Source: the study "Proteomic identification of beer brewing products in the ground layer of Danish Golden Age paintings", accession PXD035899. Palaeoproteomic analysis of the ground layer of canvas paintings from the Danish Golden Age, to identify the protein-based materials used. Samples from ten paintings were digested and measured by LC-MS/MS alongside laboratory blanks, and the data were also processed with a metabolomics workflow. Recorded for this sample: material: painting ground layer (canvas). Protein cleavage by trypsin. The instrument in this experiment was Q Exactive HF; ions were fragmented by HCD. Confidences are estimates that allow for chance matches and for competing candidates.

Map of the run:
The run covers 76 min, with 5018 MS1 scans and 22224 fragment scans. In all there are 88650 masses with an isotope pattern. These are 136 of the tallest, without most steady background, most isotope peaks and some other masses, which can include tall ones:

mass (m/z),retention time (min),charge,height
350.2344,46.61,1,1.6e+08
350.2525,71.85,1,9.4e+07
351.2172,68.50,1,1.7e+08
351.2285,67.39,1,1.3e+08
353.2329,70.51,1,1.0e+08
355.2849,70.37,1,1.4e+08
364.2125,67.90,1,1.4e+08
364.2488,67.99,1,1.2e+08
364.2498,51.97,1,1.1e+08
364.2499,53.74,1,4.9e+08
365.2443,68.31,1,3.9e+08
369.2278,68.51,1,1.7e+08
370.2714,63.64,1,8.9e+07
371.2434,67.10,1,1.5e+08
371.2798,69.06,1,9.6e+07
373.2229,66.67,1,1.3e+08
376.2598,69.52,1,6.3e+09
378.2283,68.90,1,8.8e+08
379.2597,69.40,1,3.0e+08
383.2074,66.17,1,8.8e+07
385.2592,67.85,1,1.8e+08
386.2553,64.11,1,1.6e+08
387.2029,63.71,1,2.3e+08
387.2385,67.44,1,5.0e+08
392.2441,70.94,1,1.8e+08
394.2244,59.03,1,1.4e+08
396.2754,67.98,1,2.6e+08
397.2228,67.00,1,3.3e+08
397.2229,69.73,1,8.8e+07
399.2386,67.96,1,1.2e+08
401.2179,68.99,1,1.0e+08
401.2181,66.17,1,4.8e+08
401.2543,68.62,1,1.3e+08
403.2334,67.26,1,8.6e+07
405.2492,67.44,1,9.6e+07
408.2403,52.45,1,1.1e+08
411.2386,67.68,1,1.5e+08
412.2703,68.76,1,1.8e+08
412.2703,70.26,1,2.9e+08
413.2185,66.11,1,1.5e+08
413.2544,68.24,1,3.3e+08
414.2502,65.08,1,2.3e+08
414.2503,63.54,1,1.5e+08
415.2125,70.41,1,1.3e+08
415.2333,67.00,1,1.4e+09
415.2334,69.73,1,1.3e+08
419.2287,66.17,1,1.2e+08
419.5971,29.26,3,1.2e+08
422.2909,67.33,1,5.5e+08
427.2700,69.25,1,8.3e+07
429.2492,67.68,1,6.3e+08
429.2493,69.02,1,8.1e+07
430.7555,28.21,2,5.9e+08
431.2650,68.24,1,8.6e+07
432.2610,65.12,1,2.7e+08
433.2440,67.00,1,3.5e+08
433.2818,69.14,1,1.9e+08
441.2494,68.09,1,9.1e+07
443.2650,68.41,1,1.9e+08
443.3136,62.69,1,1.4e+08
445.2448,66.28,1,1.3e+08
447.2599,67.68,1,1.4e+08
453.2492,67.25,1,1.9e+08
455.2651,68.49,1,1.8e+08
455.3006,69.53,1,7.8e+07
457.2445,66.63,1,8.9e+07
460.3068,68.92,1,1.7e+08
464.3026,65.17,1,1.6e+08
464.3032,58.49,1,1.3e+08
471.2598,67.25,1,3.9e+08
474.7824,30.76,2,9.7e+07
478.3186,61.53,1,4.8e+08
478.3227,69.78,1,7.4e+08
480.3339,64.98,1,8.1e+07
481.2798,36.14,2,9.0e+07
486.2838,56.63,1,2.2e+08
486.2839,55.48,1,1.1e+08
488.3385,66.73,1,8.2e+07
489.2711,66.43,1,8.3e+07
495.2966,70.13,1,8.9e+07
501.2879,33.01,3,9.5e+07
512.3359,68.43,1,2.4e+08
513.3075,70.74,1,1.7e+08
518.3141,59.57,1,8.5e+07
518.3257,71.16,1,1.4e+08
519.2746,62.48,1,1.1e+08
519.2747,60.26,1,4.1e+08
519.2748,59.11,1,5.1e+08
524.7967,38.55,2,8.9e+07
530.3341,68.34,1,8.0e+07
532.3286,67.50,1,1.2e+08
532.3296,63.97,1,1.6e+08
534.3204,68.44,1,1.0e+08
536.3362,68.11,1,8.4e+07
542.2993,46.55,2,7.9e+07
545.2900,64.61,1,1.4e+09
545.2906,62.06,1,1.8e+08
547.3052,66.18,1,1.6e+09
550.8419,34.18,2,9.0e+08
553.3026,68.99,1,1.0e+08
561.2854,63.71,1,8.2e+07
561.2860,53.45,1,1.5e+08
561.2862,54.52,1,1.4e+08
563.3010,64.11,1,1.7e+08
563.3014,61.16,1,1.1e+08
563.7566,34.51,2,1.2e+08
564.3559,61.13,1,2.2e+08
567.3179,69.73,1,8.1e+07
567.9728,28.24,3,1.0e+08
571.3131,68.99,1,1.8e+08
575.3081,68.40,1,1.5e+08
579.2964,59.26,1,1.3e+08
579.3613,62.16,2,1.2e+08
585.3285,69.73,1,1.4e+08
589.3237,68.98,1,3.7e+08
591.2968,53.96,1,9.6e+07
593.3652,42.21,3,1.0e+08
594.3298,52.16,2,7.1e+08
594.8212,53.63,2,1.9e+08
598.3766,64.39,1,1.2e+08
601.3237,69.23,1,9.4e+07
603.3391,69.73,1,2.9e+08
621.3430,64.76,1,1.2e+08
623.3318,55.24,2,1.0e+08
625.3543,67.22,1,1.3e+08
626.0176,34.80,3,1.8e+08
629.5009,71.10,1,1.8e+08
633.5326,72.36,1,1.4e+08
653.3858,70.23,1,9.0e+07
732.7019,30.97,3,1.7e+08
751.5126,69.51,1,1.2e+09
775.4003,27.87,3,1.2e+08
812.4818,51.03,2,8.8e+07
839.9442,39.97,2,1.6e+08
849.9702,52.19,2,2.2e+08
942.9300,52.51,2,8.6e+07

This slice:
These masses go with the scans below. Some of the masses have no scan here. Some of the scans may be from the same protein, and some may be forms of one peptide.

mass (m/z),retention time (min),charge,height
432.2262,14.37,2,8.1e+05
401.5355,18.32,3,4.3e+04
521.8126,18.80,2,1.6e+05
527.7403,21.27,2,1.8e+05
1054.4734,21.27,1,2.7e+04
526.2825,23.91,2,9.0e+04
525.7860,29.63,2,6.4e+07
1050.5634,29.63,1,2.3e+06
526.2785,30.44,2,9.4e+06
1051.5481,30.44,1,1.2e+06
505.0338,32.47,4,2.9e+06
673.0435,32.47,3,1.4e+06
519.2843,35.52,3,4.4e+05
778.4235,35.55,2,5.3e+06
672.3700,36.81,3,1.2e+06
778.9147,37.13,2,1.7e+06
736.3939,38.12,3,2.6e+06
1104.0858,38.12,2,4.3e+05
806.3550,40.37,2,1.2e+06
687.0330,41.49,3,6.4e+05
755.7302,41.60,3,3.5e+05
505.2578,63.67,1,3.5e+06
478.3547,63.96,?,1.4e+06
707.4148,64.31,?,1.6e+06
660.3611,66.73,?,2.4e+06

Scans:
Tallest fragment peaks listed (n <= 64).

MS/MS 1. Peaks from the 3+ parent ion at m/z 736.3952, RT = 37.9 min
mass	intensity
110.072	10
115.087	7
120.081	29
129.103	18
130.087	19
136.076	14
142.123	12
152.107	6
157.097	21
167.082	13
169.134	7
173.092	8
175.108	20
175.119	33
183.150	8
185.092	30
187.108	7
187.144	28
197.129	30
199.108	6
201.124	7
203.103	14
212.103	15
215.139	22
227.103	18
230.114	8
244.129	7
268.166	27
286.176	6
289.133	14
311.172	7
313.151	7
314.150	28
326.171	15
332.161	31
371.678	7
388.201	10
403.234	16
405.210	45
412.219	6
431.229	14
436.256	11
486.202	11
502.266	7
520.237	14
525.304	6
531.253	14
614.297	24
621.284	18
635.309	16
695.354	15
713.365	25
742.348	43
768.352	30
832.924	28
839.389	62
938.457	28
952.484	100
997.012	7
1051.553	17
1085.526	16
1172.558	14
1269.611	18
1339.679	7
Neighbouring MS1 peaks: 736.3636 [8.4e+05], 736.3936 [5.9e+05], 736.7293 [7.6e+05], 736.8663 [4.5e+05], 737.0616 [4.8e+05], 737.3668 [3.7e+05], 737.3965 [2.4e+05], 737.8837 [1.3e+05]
Candidates: {"LTAASVPEVC(+57.02)KVPIPNPSGDR": 0.90}
From: Alpha-amylase inhibitor 0.28 (IMA1, P01083, Triticum aestivum)
Fragment annotation: 175.119: y1, 187.144: a2, 197.129: b2-H2O, 212.103: internal-AAS-H2O, 215.139: b2, 230.114: internal-AAS, 244.129: internal-TAA, 268.166: b3-H2O, 286.176: b3, 326.171: internal-VPE, 371.678: y7^2, 388.201: internal-VC(+57.02)K, 486.202: internal-PEVC(+57.02), 525.304: b6-H2O, 531.253: y5, 614.297: internal-PEVC(+57.02)K, 713.365: internal-PEVC(+57.02)KV, 742.348: y7, 832.924: y15^2, 952.484: y9, 997.012: y19^2, 1051.553: y10, 1339.679: y12

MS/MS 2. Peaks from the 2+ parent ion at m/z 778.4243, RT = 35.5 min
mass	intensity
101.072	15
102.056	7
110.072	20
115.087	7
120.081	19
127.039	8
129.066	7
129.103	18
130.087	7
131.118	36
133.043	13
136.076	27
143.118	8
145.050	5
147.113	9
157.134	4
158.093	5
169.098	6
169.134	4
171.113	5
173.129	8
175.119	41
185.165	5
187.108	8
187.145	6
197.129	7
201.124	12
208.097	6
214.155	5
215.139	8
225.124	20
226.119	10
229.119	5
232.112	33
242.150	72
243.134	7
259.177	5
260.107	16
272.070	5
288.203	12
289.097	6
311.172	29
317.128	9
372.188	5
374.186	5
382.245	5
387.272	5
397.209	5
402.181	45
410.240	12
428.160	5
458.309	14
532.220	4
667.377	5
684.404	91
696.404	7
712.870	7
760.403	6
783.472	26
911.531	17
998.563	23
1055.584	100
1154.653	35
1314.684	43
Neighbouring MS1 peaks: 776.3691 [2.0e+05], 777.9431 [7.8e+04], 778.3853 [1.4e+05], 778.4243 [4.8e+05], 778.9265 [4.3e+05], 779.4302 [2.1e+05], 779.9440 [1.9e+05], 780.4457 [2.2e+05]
Candidates: {"LQC(+57.02)VGSQVPEAVLR": 0.99}
From: Alpha-amylase inhibitor 0.28 (IMA1, P01083, Triticum aestivum)
Fragment annotation: 101.072: Imm-Q, 102.056: Imm-E, 133.043: Imm-C(cam), 143.118: internal-AV-CO, 158.093: y1-NH3, 169.134: internal-VP-CO, 171.113: internal-AV, 175.119: y1, 197.129: internal-VP, 214.155: a2, 225.124: b2-NH3, 232.112: internal-C(+57.02)V-CO, 242.150: b2, 260.107: internal-C(+57.02)V, 288.203: y2, 289.097: internal-QC(+57.02), 317.128: internal-C(+57.02)VG, 372.188: internal-VGSQ, 374.186: a3, 387.272: y3, 397.209: internal-VPEA, 402.181: b3, 458.309: y4, 667.377: y6-NH3, 684.404: y6, 712.870: y13-H2O^2, 783.472: y7, 911.531: y8, 998.563: y9, 1055.584: y10, 1154.653: y11, 1314.684: y12

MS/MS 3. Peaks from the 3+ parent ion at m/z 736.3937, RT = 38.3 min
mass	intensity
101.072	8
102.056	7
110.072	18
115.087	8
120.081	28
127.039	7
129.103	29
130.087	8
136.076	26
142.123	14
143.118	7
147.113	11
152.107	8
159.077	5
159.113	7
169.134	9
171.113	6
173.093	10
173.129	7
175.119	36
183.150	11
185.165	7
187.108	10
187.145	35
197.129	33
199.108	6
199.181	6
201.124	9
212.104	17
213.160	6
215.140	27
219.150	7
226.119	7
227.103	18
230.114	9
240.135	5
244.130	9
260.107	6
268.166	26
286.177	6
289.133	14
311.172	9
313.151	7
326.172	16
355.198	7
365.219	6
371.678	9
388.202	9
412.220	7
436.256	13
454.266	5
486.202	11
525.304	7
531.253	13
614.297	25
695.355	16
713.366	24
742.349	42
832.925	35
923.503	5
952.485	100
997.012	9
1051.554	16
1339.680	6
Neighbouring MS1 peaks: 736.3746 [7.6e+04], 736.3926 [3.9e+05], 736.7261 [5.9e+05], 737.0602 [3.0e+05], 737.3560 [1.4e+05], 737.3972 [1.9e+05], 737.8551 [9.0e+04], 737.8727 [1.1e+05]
Same precursor as scan 1 and at about the same time. The peaks in common include that scan's y5, y7, y7^2, y9, y10, y12, y15^2 and y19^2.
Candidates: {"LTAASVPEVC(+57.02)KVPIPNPSGDR": 0.90}
From: Alpha-amylase inhibitor 0.28 (IMA1, P01083, Triticum aestivum)
Fragment annotation: 102.056: Imm-E, 159.077: internal-AS, 159.113: internal-SV-CO, 173.093: internal-TA, 175.119: y1, 187.108: internal-SV, 187.145: a2, 197.129: b2-H2O, 199.108: internal-PE-CO, 212.104: internal-PN, 215.140: b2, 226.119: internal-TAA-H2O, 227.103: internal-PE, 230.114: internal-AAS, 244.130: internal-TAA, 260.107: internal-VC(+57.02), 268.166: b3-H2O, 286.177: b3, 289.133: internal-C(+57.02)K, 326.172: internal-VPE, 355.198: internal-ASVP, 371.678: y7^2, 388.202: internal-VC(+57.02)K, 486.202: internal-PEVC(+57.02), 525.304: b6-H2O, 531.253: y5, 614.297: internal-PEVC(+57.02)K, 713.366: internal-PEVC(+57.02)KV, 742.349: y7, 832.925: y15^2, 952.485: y9, 997.012: y19^2, 1051.554: y10, 1339.680: y12

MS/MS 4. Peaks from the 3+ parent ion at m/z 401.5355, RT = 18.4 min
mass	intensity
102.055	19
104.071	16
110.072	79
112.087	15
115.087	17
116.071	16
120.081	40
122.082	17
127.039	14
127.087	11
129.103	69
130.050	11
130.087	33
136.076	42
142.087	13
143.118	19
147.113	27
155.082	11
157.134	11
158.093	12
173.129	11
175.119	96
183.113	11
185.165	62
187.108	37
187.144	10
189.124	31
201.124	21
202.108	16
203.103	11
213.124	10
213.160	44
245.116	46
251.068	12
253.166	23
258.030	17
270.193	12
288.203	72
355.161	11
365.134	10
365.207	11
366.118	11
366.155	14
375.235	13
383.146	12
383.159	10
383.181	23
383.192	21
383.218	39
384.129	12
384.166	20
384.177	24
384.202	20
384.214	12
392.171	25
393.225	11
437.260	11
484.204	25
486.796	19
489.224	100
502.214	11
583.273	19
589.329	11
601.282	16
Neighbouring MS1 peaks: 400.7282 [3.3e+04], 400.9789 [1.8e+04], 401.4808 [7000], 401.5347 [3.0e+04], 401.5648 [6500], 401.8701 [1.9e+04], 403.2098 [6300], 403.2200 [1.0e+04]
Candidates: {"EGK(+58.01)EVLPGC(+57.02)R": 0.70}
From: Alpha-amylase inhibitor 0.28 (IMA1, P01083, Triticum aestivum), if the peptide is right
Fragment annotation: 102.055: a1, 112.087: Imm-R-NH3, 158.093: y1-NH3, 175.119: y1, 245.116: y4^2, 355.161: b3-H2O, 392.171: y3, 484.204: b4-H2O, 489.224: y4, 502.214: b4, 583.273: b5-H2O, 601.282: b5

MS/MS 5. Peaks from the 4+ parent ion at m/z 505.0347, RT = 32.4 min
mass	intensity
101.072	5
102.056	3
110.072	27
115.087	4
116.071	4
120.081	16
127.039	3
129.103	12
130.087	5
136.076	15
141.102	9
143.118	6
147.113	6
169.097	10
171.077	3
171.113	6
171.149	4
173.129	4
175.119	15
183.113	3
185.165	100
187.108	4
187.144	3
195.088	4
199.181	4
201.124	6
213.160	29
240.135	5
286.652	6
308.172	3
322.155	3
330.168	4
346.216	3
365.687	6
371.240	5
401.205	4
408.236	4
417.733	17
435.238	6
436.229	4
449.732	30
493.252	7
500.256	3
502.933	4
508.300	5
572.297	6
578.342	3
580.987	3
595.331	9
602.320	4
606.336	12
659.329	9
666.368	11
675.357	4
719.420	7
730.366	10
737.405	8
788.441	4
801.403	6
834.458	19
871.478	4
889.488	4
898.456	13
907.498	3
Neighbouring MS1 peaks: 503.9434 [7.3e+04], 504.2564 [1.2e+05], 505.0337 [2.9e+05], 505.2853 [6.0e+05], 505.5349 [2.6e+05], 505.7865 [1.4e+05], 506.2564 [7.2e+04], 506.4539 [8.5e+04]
Candidates: {"LVIGQHGLLSTPAASHIM(+15.99)R": 0.99}
From: Phosphoglucomutase 2 (PGM2, P37012, Saccharomyces cerevisiae)
Fragment annotation: 101.072: Imm-Q, 110.072: Imm-H, 141.102: internal-PA-CO, 143.118: internal-IG-CO, 169.097: internal-PA, 171.113: internal-IG, 173.129: internal-LS-CO, 175.119: y1, 183.113: internal-LS-H2O, 185.165: a2, 195.088: internal-HG, 201.124: internal-LS, 213.160: b2, 240.135: internal-PAA, 286.652: y4^2, 308.172: internal-HGL, 322.155: y2, 330.168: y5^2, 365.687: y6^2, 371.240: y3-CH4SO, 401.205: y7^2, 417.733: y8-CH4SO^2, 435.238: y3, 436.229: internal-IGQH, 449.732: y8^2, 500.256: y9^2, 502.933: y14^3, 508.300: y4-CH4SO, 572.297: y4, 595.331: y5-CH4SO, 602.320: y17^3, 659.329: y5, 666.368: y6-CH4SO, 730.366: y6, 737.405: y7-CH4SO, 801.403: y7, 834.458: y8-CH4SO, 898.456: y8

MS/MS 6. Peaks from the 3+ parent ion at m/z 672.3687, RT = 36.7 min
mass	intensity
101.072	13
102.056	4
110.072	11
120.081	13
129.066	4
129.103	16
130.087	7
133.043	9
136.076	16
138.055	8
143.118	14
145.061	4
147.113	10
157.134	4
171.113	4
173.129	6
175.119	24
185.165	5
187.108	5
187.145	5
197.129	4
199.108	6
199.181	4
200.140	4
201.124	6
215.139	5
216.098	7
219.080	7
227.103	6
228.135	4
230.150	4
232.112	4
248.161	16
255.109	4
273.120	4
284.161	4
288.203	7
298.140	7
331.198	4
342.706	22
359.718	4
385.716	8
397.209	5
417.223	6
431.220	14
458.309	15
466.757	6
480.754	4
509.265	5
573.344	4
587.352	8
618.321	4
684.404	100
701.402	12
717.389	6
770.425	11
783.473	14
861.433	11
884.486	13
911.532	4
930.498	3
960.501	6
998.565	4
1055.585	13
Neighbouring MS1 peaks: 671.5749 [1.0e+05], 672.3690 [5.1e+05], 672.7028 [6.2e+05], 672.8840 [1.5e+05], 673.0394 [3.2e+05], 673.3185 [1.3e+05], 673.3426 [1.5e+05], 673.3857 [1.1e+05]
Compared with scan 2, this peptide measures about 459.25 Da heavier. Recurring here: scan 2's y1, y2, y4, y6, y7, y8, y9 and y10. Moved by the same mass: scan 2's b2 to 701.402 (b6 here), b3 to 861.433 (b7 here).
Candidates: {"AM(+15.99)VK(+14.02)LQC(+57.02)VGSQVPEAVLR": 0.85}
From: Alpha-amylase inhibitor 0.28 (IMA1, P01083, Triticum aestivum)
Fragment annotation: 101.072: Imm-Q, 102.056: Imm-E, 133.043: Imm-C(cam), 143.118: internal-AV-CO, 145.061: internal-GS, 171.113: internal-AV, 175.119: y1, 197.129: internal-VP, 199.108: internal-PE-CO, 200.140: internal-QV-CO, 216.098: internal-SQ, 219.080: b2, 227.103: internal-PE, 228.135: internal-QV, 255.109: internal-GSQ-H2O, 273.120: internal-GSQ, 288.203: y2, 298.140: internal-PEA, 342.706: y6^2, 397.209: internal-VPEA, 431.220: b7^2, 458.309: y4, 480.754: b8^2, 509.265: b9^2, 573.344: b5, 587.352: y5, 684.404: y6, 701.402: b6, 783.473: y7, 861.433: b7, 911.532: y8, 960.501: b8, 998.565: y9, 1055.585: y10

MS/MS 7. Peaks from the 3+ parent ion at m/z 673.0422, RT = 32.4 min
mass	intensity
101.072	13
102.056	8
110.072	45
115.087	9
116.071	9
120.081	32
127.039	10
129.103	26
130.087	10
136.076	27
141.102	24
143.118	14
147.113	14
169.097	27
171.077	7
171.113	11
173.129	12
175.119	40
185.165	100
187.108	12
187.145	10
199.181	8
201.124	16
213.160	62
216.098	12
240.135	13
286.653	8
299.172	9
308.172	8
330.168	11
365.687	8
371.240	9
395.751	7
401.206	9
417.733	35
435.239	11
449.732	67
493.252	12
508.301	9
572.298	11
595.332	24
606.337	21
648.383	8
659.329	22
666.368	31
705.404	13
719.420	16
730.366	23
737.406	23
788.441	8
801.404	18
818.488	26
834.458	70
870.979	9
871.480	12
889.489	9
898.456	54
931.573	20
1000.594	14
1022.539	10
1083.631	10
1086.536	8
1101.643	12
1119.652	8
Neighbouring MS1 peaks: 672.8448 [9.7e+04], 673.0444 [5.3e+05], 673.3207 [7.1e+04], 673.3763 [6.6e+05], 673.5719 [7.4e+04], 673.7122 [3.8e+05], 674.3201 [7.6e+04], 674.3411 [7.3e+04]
Same neutral mass as scan 5, in a different charge state and at about the same time. Recurring here: scan 5's y5, y5^2, y6, y6^2, y7, y7^2, y8 and y8^2.
Candidates: {"LVIGQHGLLSTPAASHIM(+15.99)R": 0.99}
From: Phosphoglucomutase 2 (PGM2, P37012, Saccharomyces cerevisiae)
Fragment annotation: 101.072: Imm-Q, 110.072: Imm-H, 141.102: internal-PA-CO, 143.118: internal-IG-CO, 169.097: internal-PA, 171.113: internal-IG, 173.129: internal-LS-CO, 175.119: y1, 185.165: a2, 201.124: internal-LS, 213.160: b2, 240.135: internal-PAA, 286.653: y4^2, 299.172: internal-IGQ, 308.172: internal-HGL, 330.168: y5^2, 365.687: y6^2, 371.240: y3-CH4SO, 401.206: y7^2, 417.733: y8-CH4SO^2, 435.239: y3, 449.732: y8^2, 508.301: y4-CH4SO, 572.298: y4, 595.332: y5-CH4SO, 648.383: b6, 659.329: y5, 666.368: y6-CH4SO, 705.404: b7, 730.366: y6, 737.406: y7-CH4SO, 801.404: y7, 818.488: b8, 834.458: y8-CH4SO, 898.456: y8, 931.573: b9, 1000.594: b10-H2O, 1022.539: y10-CH4SO, 1086.536: y10, 1101.643: b11-H2O, 1119.652: b11

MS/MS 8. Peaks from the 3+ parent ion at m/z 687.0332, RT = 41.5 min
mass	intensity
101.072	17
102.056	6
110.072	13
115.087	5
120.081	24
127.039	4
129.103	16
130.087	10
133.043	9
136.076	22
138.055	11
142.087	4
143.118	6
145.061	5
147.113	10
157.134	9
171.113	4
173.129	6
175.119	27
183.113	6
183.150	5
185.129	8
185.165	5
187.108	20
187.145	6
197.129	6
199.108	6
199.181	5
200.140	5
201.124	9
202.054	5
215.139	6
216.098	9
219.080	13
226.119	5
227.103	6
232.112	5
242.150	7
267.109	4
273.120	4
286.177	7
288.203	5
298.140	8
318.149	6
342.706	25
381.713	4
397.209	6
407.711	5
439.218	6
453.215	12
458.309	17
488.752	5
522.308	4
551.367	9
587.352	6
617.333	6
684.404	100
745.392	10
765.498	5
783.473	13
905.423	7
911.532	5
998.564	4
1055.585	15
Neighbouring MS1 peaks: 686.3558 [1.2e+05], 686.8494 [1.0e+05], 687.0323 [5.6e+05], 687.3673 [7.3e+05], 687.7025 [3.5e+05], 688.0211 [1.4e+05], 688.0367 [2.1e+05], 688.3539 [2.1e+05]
Compared with scan 6, the neutral mass is about 43.99 Da heavier. The peaks in common include that scan's y4, y5, y6, y6^2, y7, y8, y9 and y10. Moved by the same mass, divided by the ion's charge: that scan's b5 to 617.333, b6 to 745.392, b7 to 905.423, b7^2 to 453.215.
Candidates: {"AM(+15.99)VK(+58.01)LQC(+57.02)VGSQVPEAVLR": 0.75}
From: Alpha-amylase inhibitor 0.28 (IMA1, P01083, Triticum aestivum), if the peptide is right
Fragment annotation: 101.072: Imm-Q, 102.056: Imm-E, 133.043: Imm-C(cam), 143.118: internal-AV-CO, 145.061: internal-GS, 171.113: internal-AV, 175.119: y1, 197.129: internal-VP, 199.108: internal-PE-CO, 216.098: internal-SQ, 219.080: b2, 227.103: internal-PE, 242.150: internal-LQ, 273.120: internal-GSQ, 286.177: internal-VK(+58.01), 288.203: y2, 298.140: internal-PEA, 318.149: b3, 342.706: y6^2, 397.209: internal-VPEA, 453.215: b7^2, 458.309: y4, 587.352: y5, 617.333: b5, 684.404: y6, 745.392: b6, 783.473: y7, 905.423: b7, 911.532: y8, 998.564: y9, 1055.585: y10

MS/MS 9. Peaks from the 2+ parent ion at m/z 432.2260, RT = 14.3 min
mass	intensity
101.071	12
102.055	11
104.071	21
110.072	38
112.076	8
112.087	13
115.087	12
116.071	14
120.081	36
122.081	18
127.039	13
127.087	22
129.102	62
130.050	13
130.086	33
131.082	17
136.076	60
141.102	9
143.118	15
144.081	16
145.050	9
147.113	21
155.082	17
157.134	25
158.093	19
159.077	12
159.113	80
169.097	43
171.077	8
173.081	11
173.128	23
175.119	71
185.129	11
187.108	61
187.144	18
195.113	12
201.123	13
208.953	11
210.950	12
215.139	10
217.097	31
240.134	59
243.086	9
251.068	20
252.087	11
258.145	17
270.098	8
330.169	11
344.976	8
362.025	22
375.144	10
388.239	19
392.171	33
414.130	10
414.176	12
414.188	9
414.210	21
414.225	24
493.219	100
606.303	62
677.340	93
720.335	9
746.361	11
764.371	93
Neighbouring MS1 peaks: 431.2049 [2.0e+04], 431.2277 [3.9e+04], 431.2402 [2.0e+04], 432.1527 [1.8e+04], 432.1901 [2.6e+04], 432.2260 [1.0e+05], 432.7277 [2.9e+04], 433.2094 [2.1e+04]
Candidates: {"VSALTGC(+57.02)R": 0.95}
From: Alpha-amylase inhibitor 0.28 (IMA1, P01083, Triticum aestivum)
Fragment annotation: 112.087: Imm-R-NH3, 131.082: internal-SA-CO, 157.134: internal-AL-CO, 158.093: y1-NH3, 159.077: internal-SA, 159.113: a2, 169.097: b2-H2O, 175.119: y1, 185.129: internal-AL, 187.108: b2, 187.144: internal-LT-CO, 215.139: internal-LT, 240.134: b3-H2O, 258.145: b3, 330.169: y6-H2O^2, 375.144: y3-NH3, 392.171: y3, 493.219: y4, 606.303: y5, 677.340: y6, 746.361: y7-H2O, 764.371: y7

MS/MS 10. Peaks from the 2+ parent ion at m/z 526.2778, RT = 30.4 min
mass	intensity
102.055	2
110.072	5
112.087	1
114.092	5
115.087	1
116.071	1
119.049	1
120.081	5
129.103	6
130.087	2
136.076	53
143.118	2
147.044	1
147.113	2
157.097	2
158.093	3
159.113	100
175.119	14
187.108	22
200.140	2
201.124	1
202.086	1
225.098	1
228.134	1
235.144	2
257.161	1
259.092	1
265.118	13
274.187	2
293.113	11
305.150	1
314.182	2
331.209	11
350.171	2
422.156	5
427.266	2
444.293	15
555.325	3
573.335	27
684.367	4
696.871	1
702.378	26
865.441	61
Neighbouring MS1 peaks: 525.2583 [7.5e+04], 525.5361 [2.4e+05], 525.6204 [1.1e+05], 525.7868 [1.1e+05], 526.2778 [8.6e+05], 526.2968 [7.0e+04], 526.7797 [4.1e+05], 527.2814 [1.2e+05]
Candidates: {"SVYQ(+0.98)ELGVR": 0.99}
From: Alpha-amylase inhibitor 0.28 (IMA1, P01083, Triticum aestivum)
Fragment annotation: 102.055: Imm-E, 112.087: Imm-R-NH3, 129.103: internal-GV-CO, 136.076: Imm-Y, 157.097: internal-GV, 158.093: y1-NH3, 159.113: a2, 175.119: y1, 187.108: b2, 257.161: y2-NH3, 259.092: internal-Q(+0.98)E, 265.118: internal-YQ(+0.98)-CO, 274.187: y2, 293.113: internal-YQ(+0.98), 314.182: y3-NH3, 331.209: y3, 350.171: b3, 422.156: internal-YQ(+0.98)E, 427.266: y4-NH3, 444.293: y4, 555.325: y5-H2O, 573.335: y5, 684.367: y6-H2O, 702.378: y6, 865.441: y7

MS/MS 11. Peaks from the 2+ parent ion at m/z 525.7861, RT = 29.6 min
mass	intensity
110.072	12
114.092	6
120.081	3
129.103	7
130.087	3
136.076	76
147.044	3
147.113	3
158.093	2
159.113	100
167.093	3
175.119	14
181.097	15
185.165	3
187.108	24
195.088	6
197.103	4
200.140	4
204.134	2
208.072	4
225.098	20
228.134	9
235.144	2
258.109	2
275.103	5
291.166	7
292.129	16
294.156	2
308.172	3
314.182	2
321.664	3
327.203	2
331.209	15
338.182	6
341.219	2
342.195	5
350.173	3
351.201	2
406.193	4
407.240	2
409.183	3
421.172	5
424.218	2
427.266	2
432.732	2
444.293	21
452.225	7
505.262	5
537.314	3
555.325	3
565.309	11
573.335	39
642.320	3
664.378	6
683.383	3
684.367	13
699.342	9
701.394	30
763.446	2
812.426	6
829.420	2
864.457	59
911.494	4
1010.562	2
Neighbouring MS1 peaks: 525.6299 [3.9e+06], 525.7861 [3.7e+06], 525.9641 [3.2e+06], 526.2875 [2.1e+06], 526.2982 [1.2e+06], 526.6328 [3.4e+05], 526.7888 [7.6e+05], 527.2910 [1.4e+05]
Against scan 10, the neutral mass is about 0.98 Da lighter. Recurring here: scan 10's b2, b3, y1, y3, y4 and y5. Moved by the same mass: that scan's y6 to 701.394, y7 to 864.457.
Candidates: {"SVYQELGVR": 0.99}
From: Alpha-amylase inhibitor 0.28 (IMA1, P01083, Triticum aestivum)
Fragment annotation: 136.076: Imm-Y, 158.093: y1-NH3, 159.113: a2, 175.119: y1, 187.108: b2, 258.109: internal-QE, 292.129: internal-YQ, 314.182: y3-NH3, 331.209: y3, 342.195: y6-H2O^2, 350.173: b3, 351.201: y6^2, 421.172: internal-YQE, 424.218: y7-NH3^2, 427.266: y4-NH3, 432.732: y7^2, 444.293: y4, 555.325: y5-H2O, 573.335: y5, 683.383: y6-H2O, 684.367: y6-NH3, 701.394: y6, 864.457: y7

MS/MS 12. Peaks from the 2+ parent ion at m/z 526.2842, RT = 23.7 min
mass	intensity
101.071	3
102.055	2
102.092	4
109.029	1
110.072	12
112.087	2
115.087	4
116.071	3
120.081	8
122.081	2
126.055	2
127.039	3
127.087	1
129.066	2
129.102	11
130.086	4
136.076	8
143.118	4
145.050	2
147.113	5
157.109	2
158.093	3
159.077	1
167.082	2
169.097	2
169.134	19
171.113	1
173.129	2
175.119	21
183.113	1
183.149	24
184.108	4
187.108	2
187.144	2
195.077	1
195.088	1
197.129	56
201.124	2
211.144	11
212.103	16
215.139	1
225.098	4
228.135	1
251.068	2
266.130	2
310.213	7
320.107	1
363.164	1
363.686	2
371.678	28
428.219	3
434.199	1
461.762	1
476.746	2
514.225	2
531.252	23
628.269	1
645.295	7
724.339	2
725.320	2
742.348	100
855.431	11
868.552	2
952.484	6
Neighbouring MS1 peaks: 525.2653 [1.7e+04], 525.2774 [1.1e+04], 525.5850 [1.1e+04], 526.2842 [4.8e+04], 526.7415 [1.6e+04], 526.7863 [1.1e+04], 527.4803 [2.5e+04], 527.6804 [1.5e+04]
Relative to scan 3, this peptide measures about 1155.61 Da lighter. Shared peaks include that scan's y1, y5, y7, y7^2 and y9.
Candidates: {"VPIPNPSGDR": 0.99}
From: Alpha-amylase inhibitor 0.28 (IMA1, P01083, Triticum aestivum)
Fragment annotation: 112.087: Imm-R-NH3, 157.109: y1-H2O, 158.093: y1-NH3, 169.134: a2, 175.119: y1, 183.149: internal-PI-CO, 184.108: internal-PN-CO, 197.129: b2, 211.144: internal-PI, 212.103: internal-PN, 266.130: y5^2, 310.213: b3, 363.164: y7-NH3^2, 371.678: y7^2, 428.219: y8^2, 434.199: y4, 476.746: y9^2, 514.225: y5-NH3, 531.252: y5, 628.269: y6-NH3, 645.295: y6, 724.339: y7-H2O, 725.320: y7-NH3, 742.348: y7, 855.431: y8, 952.484: y9

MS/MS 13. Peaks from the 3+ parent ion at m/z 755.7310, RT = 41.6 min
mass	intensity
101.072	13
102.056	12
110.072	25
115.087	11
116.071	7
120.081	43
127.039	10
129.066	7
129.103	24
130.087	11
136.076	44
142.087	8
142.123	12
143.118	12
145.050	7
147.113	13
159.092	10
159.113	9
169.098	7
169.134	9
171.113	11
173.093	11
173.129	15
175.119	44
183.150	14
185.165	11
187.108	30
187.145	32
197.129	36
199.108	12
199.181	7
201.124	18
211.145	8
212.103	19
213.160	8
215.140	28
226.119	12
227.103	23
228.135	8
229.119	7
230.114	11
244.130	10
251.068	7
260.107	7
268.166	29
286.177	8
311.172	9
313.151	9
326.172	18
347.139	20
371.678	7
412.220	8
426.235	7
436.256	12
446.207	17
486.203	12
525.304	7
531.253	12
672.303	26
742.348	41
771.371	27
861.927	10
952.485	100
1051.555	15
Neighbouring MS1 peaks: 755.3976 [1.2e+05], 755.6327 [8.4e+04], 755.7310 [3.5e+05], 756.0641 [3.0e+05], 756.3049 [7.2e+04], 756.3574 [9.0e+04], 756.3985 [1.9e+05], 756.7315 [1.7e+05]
Candidates: {"LTAASVPEVC(+57.02)K(+58.01)VPIPNPSGDR": 0.40}
From: Alpha-amylase inhibitor 0.28 (IMA1, P01083, Triticum aestivum), if the peptide is right
Fragment annotation: 102.056: Imm-E, 175.119: y1, 187.145: a2, 197.129: b2-H2O, 212.103: internal-AAS-H2O, 215.140: b2, 226.119: internal-TAA-H2O, 230.114: internal-AAS, 244.130: internal-TAA, 268.166: b3-H2O, 286.177: b3, 326.172: internal-VPE, 371.678: y7^2, 426.235: b5-H2O, 446.207: internal-VC(+57.02)K(+58.01), 486.203: internal-PEVC(+57.02), 525.304: b6-H2O, 531.253: y5, 672.303: internal-PEVC(+57.02)K(+58.01), 742.348: y7, 771.371: internal-PEVC(+57.02)K(+58.01)V, 861.927: y15^2, 952.485: y9, 1051.555: y10

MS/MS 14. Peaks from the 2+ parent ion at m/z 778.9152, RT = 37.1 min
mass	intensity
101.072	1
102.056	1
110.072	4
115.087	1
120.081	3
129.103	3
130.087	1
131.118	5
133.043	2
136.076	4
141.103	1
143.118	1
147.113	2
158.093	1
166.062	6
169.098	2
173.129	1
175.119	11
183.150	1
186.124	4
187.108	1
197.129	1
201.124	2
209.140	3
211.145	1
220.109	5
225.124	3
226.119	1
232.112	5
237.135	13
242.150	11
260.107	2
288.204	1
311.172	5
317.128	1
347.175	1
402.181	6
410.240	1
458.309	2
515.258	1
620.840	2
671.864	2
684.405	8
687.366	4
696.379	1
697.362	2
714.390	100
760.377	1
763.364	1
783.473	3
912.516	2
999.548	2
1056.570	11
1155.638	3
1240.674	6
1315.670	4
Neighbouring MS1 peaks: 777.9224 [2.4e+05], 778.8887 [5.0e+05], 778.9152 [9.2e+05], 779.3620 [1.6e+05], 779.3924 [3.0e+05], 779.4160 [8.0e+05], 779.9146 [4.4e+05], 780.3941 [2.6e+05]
Relative to scan 2, the neutral mass is about 0.98 Da heavier. Recurring here: that scan's b2, b3, y1, y2, y4, y6 and y7. Shifted by that mass: scan 2's y8 to 912.516, y9 to 999.548, y10 to 1056.570, y11 to 1155.638, y12 to 1315.670.
Candidates: {"LQC(+57.02)VGSQ(+0.98)VPEAVLR": 0.99}
From: Alpha-amylase inhibitor 0.28 (IMA1, P01083, Triticum aestivum)
Fragment annotation: 101.072: Imm-Q, 102.056: Imm-E, 133.043: Imm-C(cam), 158.093: y1-NH3, 175.119: y1, 225.124: b2-NH3, 242.150: b2, 288.204: y2, 317.128: internal-C(+57.02)VG, 402.181: b3, 458.309: y4, 684.405: y6, 783.473: y7, 912.516: y8, 999.548: y9, 1056.570: y10, 1155.638: y11, 1315.670: y12

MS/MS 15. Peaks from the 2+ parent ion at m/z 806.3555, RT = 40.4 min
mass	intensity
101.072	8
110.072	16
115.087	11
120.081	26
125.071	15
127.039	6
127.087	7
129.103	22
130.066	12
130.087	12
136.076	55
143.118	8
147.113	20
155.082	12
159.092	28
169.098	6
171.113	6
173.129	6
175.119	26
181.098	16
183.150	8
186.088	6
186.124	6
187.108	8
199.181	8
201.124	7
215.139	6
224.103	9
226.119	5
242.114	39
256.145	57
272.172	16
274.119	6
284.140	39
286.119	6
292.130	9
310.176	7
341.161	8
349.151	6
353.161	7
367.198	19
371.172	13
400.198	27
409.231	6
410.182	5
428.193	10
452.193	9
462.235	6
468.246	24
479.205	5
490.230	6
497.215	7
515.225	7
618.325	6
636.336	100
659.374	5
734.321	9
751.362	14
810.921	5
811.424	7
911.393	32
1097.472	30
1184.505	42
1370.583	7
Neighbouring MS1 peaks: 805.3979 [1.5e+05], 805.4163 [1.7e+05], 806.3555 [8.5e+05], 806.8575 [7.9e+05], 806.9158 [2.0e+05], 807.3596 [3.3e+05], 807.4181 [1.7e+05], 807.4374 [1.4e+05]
Candidates: {"SGPWSWC(+57.02)DPATGYK": 0.99}
From: Alpha-amylase inhibitor 0.28 (IMA1, P01083, Triticum aestivum) (or a close relative)
Fragment annotation: 127.087: internal-GP-CO, 129.103: y1-H2O, 130.087: y1-NH3, 136.076: Imm-Y, 147.113: y1, 155.082: internal-GP, 159.092: Imm-W, 169.098: internal-PA, 224.103: b3-H2O, 242.114: b3, 256.145: internal-PW-CO, 274.119: internal-WS, 284.140: internal-PW, 310.176: y2, 341.161: internal-GPW, 353.161: internal-PWS-H2O, 367.198: y3, 371.172: internal-PWS, 400.198: a4, 410.182: b4-H2O, 428.193: b4, 468.246: y4, 490.230: internal-PATGY, 497.215: b5-H2O, 515.225: b5, 618.325: y6-H2O, 636.336: y6, 734.321: y12^2, 751.362: y7, 911.393: y8, 1097.472: y9, 1184.505: y10, 1370.583: y11

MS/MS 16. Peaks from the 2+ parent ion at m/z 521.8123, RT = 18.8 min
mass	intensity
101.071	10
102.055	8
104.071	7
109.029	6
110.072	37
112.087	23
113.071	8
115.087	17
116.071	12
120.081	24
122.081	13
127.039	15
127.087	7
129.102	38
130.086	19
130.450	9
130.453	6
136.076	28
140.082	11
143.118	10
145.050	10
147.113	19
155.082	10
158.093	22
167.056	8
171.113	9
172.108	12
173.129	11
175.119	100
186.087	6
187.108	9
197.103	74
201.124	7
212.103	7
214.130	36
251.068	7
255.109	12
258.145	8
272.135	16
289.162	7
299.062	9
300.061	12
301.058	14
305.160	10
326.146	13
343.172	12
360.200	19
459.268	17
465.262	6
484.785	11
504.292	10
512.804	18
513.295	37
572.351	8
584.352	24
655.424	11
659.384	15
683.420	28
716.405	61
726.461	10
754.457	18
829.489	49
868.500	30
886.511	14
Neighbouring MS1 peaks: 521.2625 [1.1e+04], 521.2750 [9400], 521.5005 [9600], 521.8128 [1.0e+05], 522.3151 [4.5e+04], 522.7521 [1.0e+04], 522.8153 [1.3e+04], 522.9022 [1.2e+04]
Candidates: {"GRIGSIVANR": 0.99}
From: Cell wall mannoprotein HSP150 (HSP150, P32478, Saccharomyces cerevisiae) (or a close relative)
Fragment annotation: 112.087: Imm-R-NH3, 143.118: internal-IG-CO, 158.093: y1-NH3, 171.113: internal-IG, 173.129: internal-SI-CO, 175.119: y1, 186.087: internal-AN, 197.103: b2-NH3, 201.124: internal-SI, 214.130: b2, 258.145: internal-IGS, 272.135: y2-NH3, 289.162: y2, 343.172: y3-NH3, 360.200: y3, 459.268: y4, 484.785: y9-NH3^2, 512.804: precursor-H2O^2, 513.295: precursor-NH3^2, 572.351: y5, 584.352: b6, 655.424: a7, 659.384: y6, 683.420: b7, 716.405: y7, 726.461: a8, 754.457: b8, 829.489: y8, 868.500: b9

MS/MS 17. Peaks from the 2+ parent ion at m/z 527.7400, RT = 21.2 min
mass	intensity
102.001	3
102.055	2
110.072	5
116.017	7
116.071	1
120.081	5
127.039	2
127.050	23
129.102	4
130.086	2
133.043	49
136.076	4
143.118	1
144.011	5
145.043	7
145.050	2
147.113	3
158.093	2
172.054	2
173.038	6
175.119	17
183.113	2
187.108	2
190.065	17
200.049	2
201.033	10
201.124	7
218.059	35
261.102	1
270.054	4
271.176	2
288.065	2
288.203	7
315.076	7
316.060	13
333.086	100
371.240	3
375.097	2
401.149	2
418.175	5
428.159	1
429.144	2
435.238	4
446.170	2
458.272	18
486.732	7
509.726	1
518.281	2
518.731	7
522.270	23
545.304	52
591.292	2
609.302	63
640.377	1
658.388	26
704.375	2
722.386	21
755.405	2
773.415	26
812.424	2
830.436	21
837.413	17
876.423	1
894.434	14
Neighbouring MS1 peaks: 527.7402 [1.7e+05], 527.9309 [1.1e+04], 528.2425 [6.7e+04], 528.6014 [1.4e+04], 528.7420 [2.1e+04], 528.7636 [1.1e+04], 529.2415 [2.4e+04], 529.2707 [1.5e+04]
Candidates: {"C(+57.02)GDLSSM(+15.99)LR": 0.99}
From: Alpha-amylase inhibitor 0.28 (IMA1, P01083, Triticum aestivum)
Fragment annotation: 133.043: a1, 158.093: y1-NH3, 175.119: y1, 183.113: internal-LS-H2O, 190.065: a2, 200.049: b2-H2O, 201.124: internal-LS, 218.059: b2, 271.176: y2-NH3, 288.203: y2, 315.076: b3-H2O, 333.086: b3, 371.240: y3-CH4SO, 418.175: a4, 428.159: b4-H2O, 435.238: y3, 446.170: b4, 458.272: y4-CH4SO, 518.731: precursor-H2O^2, 522.270: y4, 545.304: y5-CH4SO, 591.292: y5-H2O, 609.302: y5, 658.388: y6-CH4SO, 704.375: y6-H2O, 722.386: y6, 773.415: y7-CH4SO, 830.436: y8-CH4SO, 837.413: y7, 876.423: y8-H2O, 894.434: y8

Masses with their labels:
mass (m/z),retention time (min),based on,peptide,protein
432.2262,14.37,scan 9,VSALTGC(+57.02)R,IMA1
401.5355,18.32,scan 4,EGK(+58.01)EVLPGC(+57.02)R (uncertain),"IMA1, if the peptide is right"
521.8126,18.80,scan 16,GRIGSIVANR,HSP150 (or a close relative)
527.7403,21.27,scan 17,C(+57.02)GDLSSM(+15.99)LR,IMA1
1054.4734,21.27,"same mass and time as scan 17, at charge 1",C(+57.02)GDLSSM(+15.99)LR,IMA1
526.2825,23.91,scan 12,VPIPNPSGDR,IMA1
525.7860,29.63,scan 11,SVYQELGVR,IMA1
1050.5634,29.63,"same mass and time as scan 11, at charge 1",SVYQELGVR,IMA1
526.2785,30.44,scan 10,SVYQ(+0.98)ELGVR,IMA1
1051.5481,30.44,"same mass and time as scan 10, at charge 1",SVYQ(+0.98)ELGVR,IMA1
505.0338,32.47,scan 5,LVIGQHGLLSTPAASHIM(+15.99)R,PGM2
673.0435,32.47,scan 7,LVIGQHGLLSTPAASHIM(+15.99)R,PGM2
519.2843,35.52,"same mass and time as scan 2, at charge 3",LQC(+57.02)VGSQVPEAVLR,IMA1
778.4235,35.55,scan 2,LQC(+57.02)VGSQVPEAVLR,IMA1
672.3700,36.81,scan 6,AM(+15.99)VK(+14.02)LQC(+57.02)VGSQVPEAVLR,IMA1
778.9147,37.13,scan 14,LQC(+57.02)VGSQ(+0.98)VPEAVLR,IMA1
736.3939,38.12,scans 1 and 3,LTAASVPEVC(+57.02)KVPIPNPSGDR,IMA1
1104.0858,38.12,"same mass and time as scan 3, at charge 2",LTAASVPEVC(+57.02)KVPIPNPSGDR,IMA1
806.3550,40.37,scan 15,SGPWSWC(+57.02)DPATGYK,IMA1 (or a close relative)
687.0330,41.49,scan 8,AM(+15.99)VK(+58.01)LQC(+57.02)VGSQVPEAVLR (uncertain),"IMA1, if the peptide is right"
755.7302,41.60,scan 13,LTAASVPEVC(+57.02)K(+58.01)VPIPNPSGDR (only a guess),"IMA1, if the peptide is right"
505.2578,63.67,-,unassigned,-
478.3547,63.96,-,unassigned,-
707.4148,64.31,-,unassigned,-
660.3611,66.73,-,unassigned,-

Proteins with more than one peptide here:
- Scans 1, 2, 3, 6, 9, 10, 11, 12, 14, 15 and 17: 8 peptides of Alpha-amylase inhibitor 0.28 (IMA1, P01083, Triticum aestivum). These scans cover residues 31-70, 86-103 and 119-139 of its 153 residues. 1 of the peptides could also come from a close relative. Scans 4, 8 and 13 may belong here too.